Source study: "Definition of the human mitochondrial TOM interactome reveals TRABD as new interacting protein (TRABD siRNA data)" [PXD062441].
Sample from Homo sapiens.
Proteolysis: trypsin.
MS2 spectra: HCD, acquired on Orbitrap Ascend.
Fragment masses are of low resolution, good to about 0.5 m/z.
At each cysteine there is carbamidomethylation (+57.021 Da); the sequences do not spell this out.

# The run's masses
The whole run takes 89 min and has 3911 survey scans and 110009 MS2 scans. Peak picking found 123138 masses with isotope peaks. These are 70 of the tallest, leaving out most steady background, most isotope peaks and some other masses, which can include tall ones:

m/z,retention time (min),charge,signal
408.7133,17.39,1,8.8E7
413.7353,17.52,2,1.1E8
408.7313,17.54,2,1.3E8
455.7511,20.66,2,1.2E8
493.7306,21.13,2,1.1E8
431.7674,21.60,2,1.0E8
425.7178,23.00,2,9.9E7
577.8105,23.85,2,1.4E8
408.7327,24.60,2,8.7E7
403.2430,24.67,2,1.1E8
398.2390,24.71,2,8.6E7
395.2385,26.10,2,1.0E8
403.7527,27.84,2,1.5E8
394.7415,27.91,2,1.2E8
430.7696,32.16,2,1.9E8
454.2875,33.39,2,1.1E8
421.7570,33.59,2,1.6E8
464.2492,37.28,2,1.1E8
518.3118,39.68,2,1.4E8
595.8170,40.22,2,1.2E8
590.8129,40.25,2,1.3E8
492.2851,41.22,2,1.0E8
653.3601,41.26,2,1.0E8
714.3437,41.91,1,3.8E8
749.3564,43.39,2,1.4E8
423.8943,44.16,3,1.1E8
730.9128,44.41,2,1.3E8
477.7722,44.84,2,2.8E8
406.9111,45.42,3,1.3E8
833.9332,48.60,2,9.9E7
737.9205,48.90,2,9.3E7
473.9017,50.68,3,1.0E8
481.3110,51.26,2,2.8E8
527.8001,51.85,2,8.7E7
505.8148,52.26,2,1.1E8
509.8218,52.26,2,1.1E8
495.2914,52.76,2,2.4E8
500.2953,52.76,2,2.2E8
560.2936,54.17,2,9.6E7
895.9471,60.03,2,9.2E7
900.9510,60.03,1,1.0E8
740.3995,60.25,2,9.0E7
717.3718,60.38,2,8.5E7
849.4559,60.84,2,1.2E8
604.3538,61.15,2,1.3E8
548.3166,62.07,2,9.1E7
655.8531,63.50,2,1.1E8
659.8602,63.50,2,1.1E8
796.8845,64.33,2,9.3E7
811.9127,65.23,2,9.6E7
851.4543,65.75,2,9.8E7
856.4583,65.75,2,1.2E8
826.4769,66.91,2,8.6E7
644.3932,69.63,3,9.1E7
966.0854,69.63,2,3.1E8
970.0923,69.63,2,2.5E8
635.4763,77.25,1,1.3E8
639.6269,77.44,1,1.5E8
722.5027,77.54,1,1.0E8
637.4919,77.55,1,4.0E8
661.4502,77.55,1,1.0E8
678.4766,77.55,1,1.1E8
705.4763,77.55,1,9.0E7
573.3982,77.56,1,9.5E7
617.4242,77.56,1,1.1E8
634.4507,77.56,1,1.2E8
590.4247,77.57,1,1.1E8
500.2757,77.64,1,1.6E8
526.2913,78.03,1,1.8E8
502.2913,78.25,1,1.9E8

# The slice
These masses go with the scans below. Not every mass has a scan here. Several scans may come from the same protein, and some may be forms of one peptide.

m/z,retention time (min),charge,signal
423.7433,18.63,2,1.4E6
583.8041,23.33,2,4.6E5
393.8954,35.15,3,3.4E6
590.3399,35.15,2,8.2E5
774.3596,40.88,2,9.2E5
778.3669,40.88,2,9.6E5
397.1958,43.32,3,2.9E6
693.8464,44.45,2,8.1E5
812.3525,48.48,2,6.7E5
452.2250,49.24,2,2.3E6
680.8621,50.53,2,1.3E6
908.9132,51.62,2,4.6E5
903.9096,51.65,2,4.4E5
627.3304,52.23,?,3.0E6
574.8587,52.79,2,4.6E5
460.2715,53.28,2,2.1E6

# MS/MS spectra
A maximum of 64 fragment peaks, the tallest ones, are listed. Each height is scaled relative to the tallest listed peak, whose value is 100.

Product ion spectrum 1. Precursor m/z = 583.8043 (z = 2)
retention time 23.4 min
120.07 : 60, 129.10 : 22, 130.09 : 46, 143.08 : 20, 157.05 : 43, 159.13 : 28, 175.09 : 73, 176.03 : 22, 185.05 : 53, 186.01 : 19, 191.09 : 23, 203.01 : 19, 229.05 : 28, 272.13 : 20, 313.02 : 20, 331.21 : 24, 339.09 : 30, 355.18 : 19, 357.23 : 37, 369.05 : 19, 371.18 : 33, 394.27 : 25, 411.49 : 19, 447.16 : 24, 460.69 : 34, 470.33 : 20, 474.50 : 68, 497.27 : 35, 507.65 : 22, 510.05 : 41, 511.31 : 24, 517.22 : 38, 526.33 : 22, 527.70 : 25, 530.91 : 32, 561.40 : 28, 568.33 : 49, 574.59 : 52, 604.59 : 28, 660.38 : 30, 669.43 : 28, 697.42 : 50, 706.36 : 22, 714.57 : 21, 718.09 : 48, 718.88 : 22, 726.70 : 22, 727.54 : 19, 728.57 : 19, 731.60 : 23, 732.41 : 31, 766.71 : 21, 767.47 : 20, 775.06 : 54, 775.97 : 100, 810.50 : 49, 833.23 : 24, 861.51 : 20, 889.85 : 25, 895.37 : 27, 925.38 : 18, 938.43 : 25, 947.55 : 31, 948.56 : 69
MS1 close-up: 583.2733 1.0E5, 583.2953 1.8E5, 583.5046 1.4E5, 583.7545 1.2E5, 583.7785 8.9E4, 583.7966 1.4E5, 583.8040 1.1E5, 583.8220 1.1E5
Interpretation: VEQIEAGTPGR(+10)
Conf.: 99%
Alternative assignments: nothing close
From: Thioredoxin reductase 1, cytoplasmic (TXNRD1, Q16881)
Identified fragments:
y1: 185.05
b2: 229.05
y3: 339.09
b3: 357.23
b4: 470.33
y5: 497.27
y6: 568.33
parent-H2O++: 574.59
y7: 697.42
y8: 810.50
b9: 925.38
y9: 938.43

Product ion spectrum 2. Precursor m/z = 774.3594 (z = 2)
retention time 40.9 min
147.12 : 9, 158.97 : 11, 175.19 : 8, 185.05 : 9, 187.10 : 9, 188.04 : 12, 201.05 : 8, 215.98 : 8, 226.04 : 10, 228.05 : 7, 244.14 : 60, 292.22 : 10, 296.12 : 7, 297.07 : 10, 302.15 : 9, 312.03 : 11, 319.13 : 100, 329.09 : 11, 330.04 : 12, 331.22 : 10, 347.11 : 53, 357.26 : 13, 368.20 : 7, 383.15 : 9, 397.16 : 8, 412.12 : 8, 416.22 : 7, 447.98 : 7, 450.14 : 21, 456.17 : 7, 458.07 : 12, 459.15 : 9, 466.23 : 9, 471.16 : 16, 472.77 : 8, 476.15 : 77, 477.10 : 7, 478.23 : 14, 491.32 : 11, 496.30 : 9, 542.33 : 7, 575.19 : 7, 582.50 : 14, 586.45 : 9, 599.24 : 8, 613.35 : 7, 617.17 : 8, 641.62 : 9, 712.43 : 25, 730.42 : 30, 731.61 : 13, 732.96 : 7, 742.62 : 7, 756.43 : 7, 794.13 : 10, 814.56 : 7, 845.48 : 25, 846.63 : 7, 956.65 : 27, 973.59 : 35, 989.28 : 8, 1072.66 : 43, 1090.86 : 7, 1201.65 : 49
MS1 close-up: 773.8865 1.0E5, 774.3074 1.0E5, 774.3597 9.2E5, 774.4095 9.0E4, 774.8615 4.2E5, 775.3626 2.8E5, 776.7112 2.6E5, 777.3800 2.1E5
Interpretation: CWEVQDSGQTIPK
Conf.: 99%
Alternative assignments: nothing close
From: mRNA export factor RAE1 (RAE1, P78406)
Identified fragments:
y1: 147.12
immonium W: 158.97
y2: 244.14
a2: 319.13
b2-H2O: 329.09
b2: 347.11
y3: 357.26
b3-H2O: 458.07
b3: 476.15
b3 iso1: 477.10
y9-H2O++: 478.23
b4: 575.19
y5: 586.45
y7-H2O: 712.43
y7: 730.42
y7 iso1: 731.61
y8: 845.48
y8 iso1: 846.63
y9: 973.59
y10: 1072.66
y11: 1201.65

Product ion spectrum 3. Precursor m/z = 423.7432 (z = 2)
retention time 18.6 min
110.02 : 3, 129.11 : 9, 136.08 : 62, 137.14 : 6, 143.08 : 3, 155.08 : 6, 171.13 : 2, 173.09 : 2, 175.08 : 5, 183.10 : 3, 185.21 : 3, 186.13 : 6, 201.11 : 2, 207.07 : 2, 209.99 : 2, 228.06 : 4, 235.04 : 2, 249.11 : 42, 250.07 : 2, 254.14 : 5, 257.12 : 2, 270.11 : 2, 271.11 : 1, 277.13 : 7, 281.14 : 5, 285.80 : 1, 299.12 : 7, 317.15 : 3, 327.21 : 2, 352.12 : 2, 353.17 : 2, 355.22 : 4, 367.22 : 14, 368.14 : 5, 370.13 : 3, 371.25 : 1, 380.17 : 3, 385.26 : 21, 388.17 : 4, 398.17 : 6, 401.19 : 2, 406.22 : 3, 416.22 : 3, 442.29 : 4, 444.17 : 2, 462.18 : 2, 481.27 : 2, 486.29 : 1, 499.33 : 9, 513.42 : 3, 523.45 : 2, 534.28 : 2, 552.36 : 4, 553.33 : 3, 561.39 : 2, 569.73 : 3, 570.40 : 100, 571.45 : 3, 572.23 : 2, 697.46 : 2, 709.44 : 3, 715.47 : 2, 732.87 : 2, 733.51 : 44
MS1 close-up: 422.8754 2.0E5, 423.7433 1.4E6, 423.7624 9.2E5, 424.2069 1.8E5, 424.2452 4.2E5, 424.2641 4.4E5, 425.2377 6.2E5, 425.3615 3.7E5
Interpretation: LYAGSTVK(+8)
Conf.: 99%
Alternative assignments: nothing close
From: Thioredoxin reductase 1, cytoplasmic (TXNRD1, Q16881)
Identified fragments:
immonium Y: 136.08
y1: 155.08
a2: 249.11
y2: 254.14
b2: 277.13
y3: 355.22
y7++: 367.22
y4: 442.29
y5: 499.33
y6-H2O: 552.36
y6: 570.40
y6 iso1: 571.45
y7: 733.51

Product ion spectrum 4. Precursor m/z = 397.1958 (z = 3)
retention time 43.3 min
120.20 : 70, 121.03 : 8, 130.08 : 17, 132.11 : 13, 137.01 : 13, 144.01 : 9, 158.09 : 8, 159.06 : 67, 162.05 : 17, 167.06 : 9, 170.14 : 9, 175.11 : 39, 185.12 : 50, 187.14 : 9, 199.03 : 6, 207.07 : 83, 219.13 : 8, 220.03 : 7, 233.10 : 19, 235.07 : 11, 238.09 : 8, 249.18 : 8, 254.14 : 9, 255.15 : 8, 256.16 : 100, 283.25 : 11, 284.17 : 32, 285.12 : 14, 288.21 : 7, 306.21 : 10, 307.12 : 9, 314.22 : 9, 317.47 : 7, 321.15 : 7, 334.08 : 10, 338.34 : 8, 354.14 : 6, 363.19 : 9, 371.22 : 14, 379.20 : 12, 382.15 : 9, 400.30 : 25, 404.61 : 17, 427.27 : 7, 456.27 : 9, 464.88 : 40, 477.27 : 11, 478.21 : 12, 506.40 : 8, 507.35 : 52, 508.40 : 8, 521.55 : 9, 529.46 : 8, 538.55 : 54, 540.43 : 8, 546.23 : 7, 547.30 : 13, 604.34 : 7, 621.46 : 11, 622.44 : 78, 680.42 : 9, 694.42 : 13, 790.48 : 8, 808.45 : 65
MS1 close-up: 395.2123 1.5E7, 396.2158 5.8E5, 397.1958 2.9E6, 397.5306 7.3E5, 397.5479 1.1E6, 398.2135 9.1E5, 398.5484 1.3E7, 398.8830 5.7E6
Interpretation: FSFWDK(+8)DAR(+10)
Conf.: 99%
Alternative assignments: nothing close
From: mRNA export factor RAE1 (RAE1, P78406)
Identified fragments:
immonium F: 120.20
immonium W: 159.06
y4+++: 170.14
y1: 185.12
a2: 207.07
b2: 235.07
y2-H2O: 238.09
y4++: 254.14
y2: 256.16
y3: 371.22
b3: 382.15
y6++: 404.61
y7++: 478.21
y4: 507.35
y4 iso1: 508.40
y5-H2O: 604.34
y5: 622.44
y6-H2O: 790.48
y6: 808.45

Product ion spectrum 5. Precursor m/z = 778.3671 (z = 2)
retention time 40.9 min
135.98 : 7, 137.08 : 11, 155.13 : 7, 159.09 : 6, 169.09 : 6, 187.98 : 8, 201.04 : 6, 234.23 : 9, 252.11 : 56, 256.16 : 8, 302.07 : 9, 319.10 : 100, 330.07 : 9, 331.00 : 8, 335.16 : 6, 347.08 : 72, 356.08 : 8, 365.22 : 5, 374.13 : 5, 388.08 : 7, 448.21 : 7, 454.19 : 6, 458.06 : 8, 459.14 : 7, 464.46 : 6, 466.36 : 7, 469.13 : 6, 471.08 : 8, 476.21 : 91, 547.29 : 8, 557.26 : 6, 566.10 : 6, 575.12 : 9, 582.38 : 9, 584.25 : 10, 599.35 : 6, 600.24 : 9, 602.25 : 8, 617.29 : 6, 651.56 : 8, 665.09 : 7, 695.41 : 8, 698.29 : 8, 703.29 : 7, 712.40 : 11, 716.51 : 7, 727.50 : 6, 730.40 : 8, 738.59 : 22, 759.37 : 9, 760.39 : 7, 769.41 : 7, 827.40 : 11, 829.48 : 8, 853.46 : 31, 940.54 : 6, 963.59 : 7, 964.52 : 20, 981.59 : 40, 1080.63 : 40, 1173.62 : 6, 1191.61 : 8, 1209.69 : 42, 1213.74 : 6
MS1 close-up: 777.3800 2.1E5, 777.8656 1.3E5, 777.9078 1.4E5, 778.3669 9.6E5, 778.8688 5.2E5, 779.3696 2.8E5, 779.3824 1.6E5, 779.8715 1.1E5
Against scan 2, this peptide measures about 8.02 Da heavier. Shared peaks include that scan's b2, b3 and b4. Shifted by that mass: scan 2's y1 to 155.13, y2 to 252.11, y3 to 365.22, y7 to 738.59, y8 to 853.46.
Interpretation: CWEVQDSGQTIPK(+8)
Conf.: 99%
Alternative assignments: nothing close
From: mRNA export factor RAE1 (RAE1, P78406)
Identified fragments:
y1-H2O: 137.08
y1: 155.13
immonium W: 159.09
y2-H2O: 234.23
y2: 252.11
a2: 319.10
b2: 347.08
y3: 365.22
b3-H2O: 458.06
y4: 466.36
b3: 476.21
a4: 547.29
b4-H2O: 557.26
b4: 575.12
y6: 651.56
b5: 703.29
y7: 738.59
parent-H2O++: 769.41
y8: 853.46
y9-H2O: 963.59
y9-NH3: 964.52
y9: 981.59
y10: 1080.63
b10-H2O: 1173.62
y11: 1209.69

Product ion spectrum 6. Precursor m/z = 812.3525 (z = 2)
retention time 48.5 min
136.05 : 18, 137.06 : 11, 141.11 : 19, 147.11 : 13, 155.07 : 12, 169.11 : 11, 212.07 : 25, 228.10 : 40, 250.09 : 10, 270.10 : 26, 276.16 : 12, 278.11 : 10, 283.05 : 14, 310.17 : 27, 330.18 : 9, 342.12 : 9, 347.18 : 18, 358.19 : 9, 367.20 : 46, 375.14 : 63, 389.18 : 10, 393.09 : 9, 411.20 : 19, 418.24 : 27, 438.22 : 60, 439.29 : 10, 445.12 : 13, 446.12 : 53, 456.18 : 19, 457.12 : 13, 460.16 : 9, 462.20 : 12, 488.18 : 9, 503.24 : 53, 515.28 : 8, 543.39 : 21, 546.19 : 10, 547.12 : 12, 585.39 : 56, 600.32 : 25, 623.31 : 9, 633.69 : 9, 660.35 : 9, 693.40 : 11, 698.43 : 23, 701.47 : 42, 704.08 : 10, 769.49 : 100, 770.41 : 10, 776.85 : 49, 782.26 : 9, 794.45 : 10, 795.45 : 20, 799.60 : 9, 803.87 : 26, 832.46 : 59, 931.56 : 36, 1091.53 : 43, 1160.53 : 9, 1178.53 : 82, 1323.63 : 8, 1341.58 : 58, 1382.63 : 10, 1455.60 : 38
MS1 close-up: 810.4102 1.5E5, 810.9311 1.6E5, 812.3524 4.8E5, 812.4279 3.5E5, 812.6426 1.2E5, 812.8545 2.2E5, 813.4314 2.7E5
Interpretation: APNYSCVMTGSWDK(+8)
Conf.: 99%
Alternative assignments: nothing close
From: mRNA export factor RAE1 (RAE1, P78406)
Identified fragments:
immonium Y: 136.05
a2: 141.11
y1: 155.07
b2: 169.11
y2: 270.10
b3: 283.05
a4: 418.24
b4: 446.12
y3: 456.18
b5-H2O: 515.28
y4: 543.39
y9++: 546.19
y5: 600.32
b6: 693.40
y6: 701.47
y13++: 776.85
y7: 832.46
y8: 931.56
y9: 1091.53
y10-H2O: 1160.53
y10: 1178.53
y11-H2O: 1323.63
y11: 1341.58
y12: 1455.60

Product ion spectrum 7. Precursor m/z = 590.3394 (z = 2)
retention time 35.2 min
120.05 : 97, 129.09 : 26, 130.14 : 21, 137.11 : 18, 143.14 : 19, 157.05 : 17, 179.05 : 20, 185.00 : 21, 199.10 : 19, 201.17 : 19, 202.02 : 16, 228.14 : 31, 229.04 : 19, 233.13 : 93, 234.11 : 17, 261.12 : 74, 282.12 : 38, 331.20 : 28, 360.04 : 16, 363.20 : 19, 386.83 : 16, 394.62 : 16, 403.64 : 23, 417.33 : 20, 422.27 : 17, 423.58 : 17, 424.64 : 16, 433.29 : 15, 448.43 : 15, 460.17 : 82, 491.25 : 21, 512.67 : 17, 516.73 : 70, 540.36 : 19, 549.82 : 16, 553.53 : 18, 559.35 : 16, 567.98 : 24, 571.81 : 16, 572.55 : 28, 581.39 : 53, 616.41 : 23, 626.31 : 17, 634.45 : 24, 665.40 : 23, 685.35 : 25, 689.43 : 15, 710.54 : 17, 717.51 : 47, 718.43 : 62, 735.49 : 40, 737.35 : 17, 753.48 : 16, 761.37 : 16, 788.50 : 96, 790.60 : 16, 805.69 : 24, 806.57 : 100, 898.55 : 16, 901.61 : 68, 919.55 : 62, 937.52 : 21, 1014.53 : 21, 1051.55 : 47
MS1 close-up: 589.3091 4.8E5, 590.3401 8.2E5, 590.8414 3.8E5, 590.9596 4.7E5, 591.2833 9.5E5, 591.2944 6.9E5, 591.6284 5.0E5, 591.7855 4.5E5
Interpretation: FLIATGER(+10)PR(+10)
Conf.: 99%
Alternative assignments: nothing close
From: Thioredoxin reductase 1, cytoplasmic (TXNRD1, Q16881)
Identified fragments:
y1: 185.00
a2: 233.13
b2: 261.12
y2: 282.12
a4: 417.33
y3: 448.43
y8++: 460.17
y9++: 516.73
y4-H2O: 559.35
parent-H2O++: 581.39
y5-H2O: 616.41
y5: 634.45
y6: 735.49
y7: 806.57
b8: 898.55
y8: 919.55

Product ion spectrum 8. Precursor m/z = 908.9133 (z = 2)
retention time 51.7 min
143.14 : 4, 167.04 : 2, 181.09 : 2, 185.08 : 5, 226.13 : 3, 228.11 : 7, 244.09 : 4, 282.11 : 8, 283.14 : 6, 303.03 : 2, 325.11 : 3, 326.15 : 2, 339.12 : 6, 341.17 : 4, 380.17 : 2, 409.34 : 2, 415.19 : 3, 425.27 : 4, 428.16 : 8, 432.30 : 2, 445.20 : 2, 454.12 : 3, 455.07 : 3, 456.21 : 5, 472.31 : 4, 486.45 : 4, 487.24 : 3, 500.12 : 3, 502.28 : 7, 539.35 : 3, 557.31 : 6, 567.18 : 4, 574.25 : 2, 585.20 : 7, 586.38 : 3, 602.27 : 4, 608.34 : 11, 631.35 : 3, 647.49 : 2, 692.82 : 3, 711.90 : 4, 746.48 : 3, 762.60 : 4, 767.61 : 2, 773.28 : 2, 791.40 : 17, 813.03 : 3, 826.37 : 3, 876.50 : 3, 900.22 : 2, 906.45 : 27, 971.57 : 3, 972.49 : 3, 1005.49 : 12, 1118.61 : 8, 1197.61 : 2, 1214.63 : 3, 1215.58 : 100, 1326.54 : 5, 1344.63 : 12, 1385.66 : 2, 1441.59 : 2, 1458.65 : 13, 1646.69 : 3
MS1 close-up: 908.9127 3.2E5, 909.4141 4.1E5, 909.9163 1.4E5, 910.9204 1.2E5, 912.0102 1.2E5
Interpretation: GIGMNEPLVDCEGYPR(+10)
Conf.: 99%
Alternative assignments: nothing close
From: 26S proteasome non-ATPase regulatory subunit 9 (PSMD9, O00233)
Identified fragments:
a2: 143.14
y1-H2O: 167.04
y1: 185.08
b3: 228.11
y2: 282.11
b4-H2O: 341.17
y3-NH3: 428.16
b5-NH3: 456.21
y4: 502.28
a6: 574.25
b6-NH3: 585.20
b6-NH3 iso1: 586.38
b6: 602.27
y10++: 608.34
y5: 631.35
y6-H2O: 773.28
y6: 791.40
y7: 906.45
y8: 1005.49
y9: 1118.61
y10-H2O: 1197.61
y10: 1215.58
y11-H2O: 1326.54
y11: 1344.63
y12-NH3: 1441.59
y12: 1458.65
y14: 1646.69

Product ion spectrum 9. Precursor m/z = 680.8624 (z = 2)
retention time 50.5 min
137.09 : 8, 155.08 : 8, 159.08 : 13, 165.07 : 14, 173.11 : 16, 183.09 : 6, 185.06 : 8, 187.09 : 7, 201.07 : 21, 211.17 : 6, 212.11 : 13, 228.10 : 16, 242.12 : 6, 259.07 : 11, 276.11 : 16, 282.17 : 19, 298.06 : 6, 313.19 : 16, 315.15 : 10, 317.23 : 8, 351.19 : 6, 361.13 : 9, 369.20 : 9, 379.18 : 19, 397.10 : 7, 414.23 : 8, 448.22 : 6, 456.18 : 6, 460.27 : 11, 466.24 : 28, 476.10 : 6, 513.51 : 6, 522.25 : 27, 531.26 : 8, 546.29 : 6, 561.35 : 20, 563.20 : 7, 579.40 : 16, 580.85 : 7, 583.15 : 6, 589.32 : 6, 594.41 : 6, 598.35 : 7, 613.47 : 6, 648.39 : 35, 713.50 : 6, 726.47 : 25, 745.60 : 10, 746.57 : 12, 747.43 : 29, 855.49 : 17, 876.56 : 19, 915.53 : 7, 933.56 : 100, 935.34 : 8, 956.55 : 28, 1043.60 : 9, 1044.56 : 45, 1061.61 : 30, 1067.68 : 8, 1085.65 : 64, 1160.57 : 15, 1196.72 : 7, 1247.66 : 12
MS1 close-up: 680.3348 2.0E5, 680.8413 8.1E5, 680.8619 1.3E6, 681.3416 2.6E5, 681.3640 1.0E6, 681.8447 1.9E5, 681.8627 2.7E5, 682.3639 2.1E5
Interpretation: LSVQGEVSTFTGK(+8)
Conf.: 99%
Alternative assignments: nothing close
From: Malectin (MLEC, Q14165)
Identified fragments:
y1-H2O: 137.09
y1: 155.08
a2: 173.11
b2-H2O: 183.09
b2: 201.07
y2: 212.11
b3-H2O: 282.17
y3: 313.19
y4: 460.27
y10++: 531.26
y5: 561.35
y11++: 580.85
y6: 648.39
b7: 713.50
y7: 747.43
y8: 876.56
y9-H2O: 915.53
y9: 933.56
y10-H2O: 1043.60
y10-NH3: 1044.56
y10: 1061.61
y11: 1160.57
y12: 1247.66

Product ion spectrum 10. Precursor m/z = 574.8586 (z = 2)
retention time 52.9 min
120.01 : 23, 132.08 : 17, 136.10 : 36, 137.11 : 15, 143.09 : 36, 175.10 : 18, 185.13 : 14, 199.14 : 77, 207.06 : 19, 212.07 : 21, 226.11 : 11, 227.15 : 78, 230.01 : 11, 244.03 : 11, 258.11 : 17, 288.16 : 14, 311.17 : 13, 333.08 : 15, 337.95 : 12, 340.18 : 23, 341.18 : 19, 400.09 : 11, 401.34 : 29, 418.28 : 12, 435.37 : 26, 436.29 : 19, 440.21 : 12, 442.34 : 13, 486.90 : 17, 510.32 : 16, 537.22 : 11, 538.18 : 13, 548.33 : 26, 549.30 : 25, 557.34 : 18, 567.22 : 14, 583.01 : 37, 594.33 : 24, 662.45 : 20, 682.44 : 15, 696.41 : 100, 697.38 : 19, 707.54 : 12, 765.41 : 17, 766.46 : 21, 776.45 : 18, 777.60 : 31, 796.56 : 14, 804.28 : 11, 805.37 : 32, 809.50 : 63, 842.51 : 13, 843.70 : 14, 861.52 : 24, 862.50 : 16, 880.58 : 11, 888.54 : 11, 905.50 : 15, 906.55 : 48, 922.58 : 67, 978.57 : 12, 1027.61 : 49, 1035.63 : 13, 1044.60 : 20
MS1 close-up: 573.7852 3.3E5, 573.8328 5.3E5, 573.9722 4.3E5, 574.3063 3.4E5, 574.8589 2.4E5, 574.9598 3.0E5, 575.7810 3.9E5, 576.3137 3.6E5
Interpretation: ILLLGEAQVGK(+8)
Conf.: 99%
Alternative assignments: nothing close
From: Mitochondrial Rho GTPase 2 (RHOT2, Q8IXI1)
Identified fragments:
a2: 199.14
y2: 212.07
b2: 227.15
y3: 311.17
b3: 340.18
b4-H2O: 435.37
y5: 510.32
a7: 682.44
y7: 696.41
y7 iso1: 697.38
y8: 809.50
y9-NH3: 905.50
y9: 922.58
y10: 1035.63

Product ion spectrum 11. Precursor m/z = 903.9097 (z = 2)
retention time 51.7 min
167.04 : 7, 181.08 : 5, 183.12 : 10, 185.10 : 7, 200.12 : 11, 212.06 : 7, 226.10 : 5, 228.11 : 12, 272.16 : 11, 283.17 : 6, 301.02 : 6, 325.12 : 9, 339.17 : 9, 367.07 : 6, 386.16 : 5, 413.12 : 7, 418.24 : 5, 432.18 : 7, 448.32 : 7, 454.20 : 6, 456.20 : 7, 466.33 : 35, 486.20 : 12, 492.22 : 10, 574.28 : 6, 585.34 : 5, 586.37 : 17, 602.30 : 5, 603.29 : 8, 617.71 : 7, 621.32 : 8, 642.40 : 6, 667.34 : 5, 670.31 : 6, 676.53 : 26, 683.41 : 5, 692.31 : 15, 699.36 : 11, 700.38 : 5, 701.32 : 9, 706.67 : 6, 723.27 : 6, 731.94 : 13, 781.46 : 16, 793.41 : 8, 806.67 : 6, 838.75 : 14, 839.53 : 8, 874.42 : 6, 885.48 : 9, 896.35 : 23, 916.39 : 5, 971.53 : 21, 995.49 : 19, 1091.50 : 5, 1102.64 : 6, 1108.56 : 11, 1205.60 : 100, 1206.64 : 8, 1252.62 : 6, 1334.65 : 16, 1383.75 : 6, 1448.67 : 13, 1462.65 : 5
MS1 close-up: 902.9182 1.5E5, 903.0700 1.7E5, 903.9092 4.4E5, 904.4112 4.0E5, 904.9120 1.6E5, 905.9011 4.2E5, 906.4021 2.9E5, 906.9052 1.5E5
Compared with scan 8, the neutral mass is about 10.01 Da lighter. The peaks in common include scan 8's b3 and b6. Moved by the same mass: scan 8's y2 to 272.16, y4 to 492.22, y5 to 621.32, y6 to 781.46, y7 to 896.35.
Interpretation: GIGMNEPLVDCEGYPR
Conf.: 99%
Alternative assignments: nothing close
From: 26S proteasome non-ATPase regulatory subunit 9 (PSMD9, O00233)
Identified fragments:
a3: 200.12
b3: 228.11
y2: 272.16
y3-NH3: 418.24
b5-NH3: 456.20
y4: 492.22
a6: 574.28
b6-NH3: 585.34
b6: 602.30
y5-H2O or y10++: 603.29
y5: 621.32
b7: 699.36
b7 iso1: 700.38
y6: 781.46
y7: 896.35
y8: 995.49
y9-NH3: 1091.50
y9: 1108.56
y10: 1205.60
y10 iso1: 1206.64
y11: 1334.65
y12: 1448.67

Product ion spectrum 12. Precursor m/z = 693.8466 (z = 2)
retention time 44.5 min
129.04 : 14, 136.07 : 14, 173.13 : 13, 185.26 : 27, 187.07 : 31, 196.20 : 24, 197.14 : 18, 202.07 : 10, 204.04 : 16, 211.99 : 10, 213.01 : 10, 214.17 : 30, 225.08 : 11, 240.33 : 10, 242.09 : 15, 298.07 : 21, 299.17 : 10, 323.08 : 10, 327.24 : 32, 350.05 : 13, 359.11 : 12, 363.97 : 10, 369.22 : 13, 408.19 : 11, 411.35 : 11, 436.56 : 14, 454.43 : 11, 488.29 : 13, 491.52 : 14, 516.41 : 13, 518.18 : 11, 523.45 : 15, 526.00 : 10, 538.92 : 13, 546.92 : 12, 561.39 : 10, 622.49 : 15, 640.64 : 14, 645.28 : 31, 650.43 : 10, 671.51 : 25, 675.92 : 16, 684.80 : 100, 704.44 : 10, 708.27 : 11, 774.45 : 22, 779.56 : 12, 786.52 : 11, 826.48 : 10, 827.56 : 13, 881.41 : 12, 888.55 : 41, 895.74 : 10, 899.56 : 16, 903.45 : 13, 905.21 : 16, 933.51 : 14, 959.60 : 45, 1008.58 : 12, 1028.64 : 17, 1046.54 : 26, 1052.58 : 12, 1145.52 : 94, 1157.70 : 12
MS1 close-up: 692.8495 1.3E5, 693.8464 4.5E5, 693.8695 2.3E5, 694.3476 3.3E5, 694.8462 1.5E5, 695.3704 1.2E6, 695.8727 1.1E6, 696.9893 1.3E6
Interpretation: QLGEANEEFALR(+10)
Conf.: 99%
Alternative assignments: nothing close
From: Lipid droplet-regulating VLDL assembly factor AUP1 (AUP1, Q9Y679)
Identified fragments:
y1: 185.26
a2: 214.17
b2-NH3: 225.08
b2: 242.09
y2: 298.07
y3: 369.22
y4: 516.41
y5: 645.28
parent-H2O++: 684.80
y6: 774.45
y7: 888.55
y8: 959.60
y10: 1145.52

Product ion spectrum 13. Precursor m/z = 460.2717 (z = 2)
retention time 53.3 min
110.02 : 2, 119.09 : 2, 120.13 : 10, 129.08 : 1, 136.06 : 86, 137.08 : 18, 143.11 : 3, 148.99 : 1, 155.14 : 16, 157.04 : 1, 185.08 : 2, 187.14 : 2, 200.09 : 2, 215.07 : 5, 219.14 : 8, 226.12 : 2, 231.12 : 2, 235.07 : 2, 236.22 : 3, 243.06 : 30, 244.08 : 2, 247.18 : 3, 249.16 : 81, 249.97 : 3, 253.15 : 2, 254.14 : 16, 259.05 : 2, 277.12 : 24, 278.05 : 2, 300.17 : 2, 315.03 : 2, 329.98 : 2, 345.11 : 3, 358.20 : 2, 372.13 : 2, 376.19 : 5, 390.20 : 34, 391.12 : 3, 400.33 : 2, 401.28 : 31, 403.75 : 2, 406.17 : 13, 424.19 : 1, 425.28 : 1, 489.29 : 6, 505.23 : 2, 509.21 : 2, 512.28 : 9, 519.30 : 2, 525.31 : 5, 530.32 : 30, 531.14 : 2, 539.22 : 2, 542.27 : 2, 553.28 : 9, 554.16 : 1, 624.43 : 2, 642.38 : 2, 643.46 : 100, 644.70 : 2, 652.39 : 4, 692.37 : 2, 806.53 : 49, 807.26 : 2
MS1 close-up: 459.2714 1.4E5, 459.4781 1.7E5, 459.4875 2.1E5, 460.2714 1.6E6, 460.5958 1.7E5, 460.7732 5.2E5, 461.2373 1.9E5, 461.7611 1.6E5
Interpretation: LYIEFVK(+8)
Conf.: 99%
Alternative assignments: nothing close
From: Malectin (MLEC, Q14165)
Identified fragments:
immonium F: 120.13
immonium Y: 136.06
y1: 155.14
y2-H2O: 236.22
a2: 249.16
y2: 254.14
b2-H2O: 259.05
b2: 277.12
b3: 390.20
b3 iso1: 391.12
y3: 401.28
y4-H2O: 512.28
y4: 530.32
y4 iso1: 531.14
y5: 643.46
y6: 806.53

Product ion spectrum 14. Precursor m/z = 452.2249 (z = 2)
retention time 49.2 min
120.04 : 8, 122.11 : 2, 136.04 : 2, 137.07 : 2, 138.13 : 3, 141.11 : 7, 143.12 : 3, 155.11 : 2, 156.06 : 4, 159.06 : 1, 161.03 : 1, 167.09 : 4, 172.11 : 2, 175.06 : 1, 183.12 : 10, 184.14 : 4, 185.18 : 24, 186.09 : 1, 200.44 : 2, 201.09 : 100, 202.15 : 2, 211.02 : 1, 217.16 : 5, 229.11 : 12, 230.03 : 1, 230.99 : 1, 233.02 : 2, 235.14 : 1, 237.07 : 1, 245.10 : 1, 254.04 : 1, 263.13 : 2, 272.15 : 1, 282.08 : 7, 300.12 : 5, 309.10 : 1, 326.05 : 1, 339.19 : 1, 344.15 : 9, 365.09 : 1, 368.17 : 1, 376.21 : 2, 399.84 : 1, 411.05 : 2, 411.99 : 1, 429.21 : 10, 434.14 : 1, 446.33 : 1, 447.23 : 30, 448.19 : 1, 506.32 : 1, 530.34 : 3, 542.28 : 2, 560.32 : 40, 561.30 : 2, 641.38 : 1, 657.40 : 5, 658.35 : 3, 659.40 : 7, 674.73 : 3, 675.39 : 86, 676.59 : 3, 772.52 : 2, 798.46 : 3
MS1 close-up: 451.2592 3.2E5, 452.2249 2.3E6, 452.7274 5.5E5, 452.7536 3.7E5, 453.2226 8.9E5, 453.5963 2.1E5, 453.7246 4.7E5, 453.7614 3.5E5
Interpretation: DLDIFDR(+10)
Conf.: 99%
Alternative assignments: nothing close
From: Malectin (MLEC, Q14165)
Identified fragments:
immonium F: 120.04
y1-H2O: 167.09
y1: 185.18
a2: 201.09
b2: 229.11
y2-H2O: 282.08
y2: 300.12
b3: 344.15
y3-H2O or a4: 429.21
y3: 447.23
y3 iso1: 448.19
y4: 560.32
y4 iso1: 561.30
y5-H2O: 657.40
y5: 675.39
y5 iso1: 676.59

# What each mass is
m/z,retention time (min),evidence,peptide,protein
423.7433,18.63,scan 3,LYAGSTVK(+8),TXNRD1
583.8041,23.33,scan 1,VEQIEAGTPGR(+10),TXNRD1
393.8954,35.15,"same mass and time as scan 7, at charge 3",FLIATGER(+10)PR(+10),TXNRD1
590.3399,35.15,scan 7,FLIATGER(+10)PR(+10),TXNRD1
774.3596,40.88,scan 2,CWEVQDSGQTIPK,RAE1
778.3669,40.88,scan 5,CWEVQDSGQTIPK(+8),RAE1
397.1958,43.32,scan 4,FSFWDK(+8)DAR(+10),RAE1
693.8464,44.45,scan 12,QLGEANEEFALR(+10),AUP1
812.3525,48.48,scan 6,APNYSCVMTGSWDK(+8),RAE1
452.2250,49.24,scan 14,DLDIFDR(+10),MLEC
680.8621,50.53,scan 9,LSVQGEVSTFTGK(+8),MLEC
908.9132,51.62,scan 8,GIGMNEPLVDCEGYPR(+10),PSMD9
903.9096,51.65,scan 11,GIGMNEPLVDCEGYPR,PSMD9
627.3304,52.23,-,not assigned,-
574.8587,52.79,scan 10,ILLLGEAQVGK(+8),RHOT2
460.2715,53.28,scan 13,LYIEFVK(+8),MLEC

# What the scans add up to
- Scans 1, 3 and 7: 3 peptides of Thioredoxin reductase 1, cytoplasmic (TXNRD1, Q16881). These scans cover residues 307-316, 406-416 and 507-514 of its 649 residues.
- Scans 2, 4, 5 and 6: 3 peptides of mRNA export factor RAE1 (RAE1, P78406). These scans cover residues 68-80, 138-151 and 297-305 of its 368 residues.
- Scans 9, 13 and 14: 3 peptides of Malectin (MLEC, Q14165). These scans cover residues 152-158 and 178-197 of its 292 residues.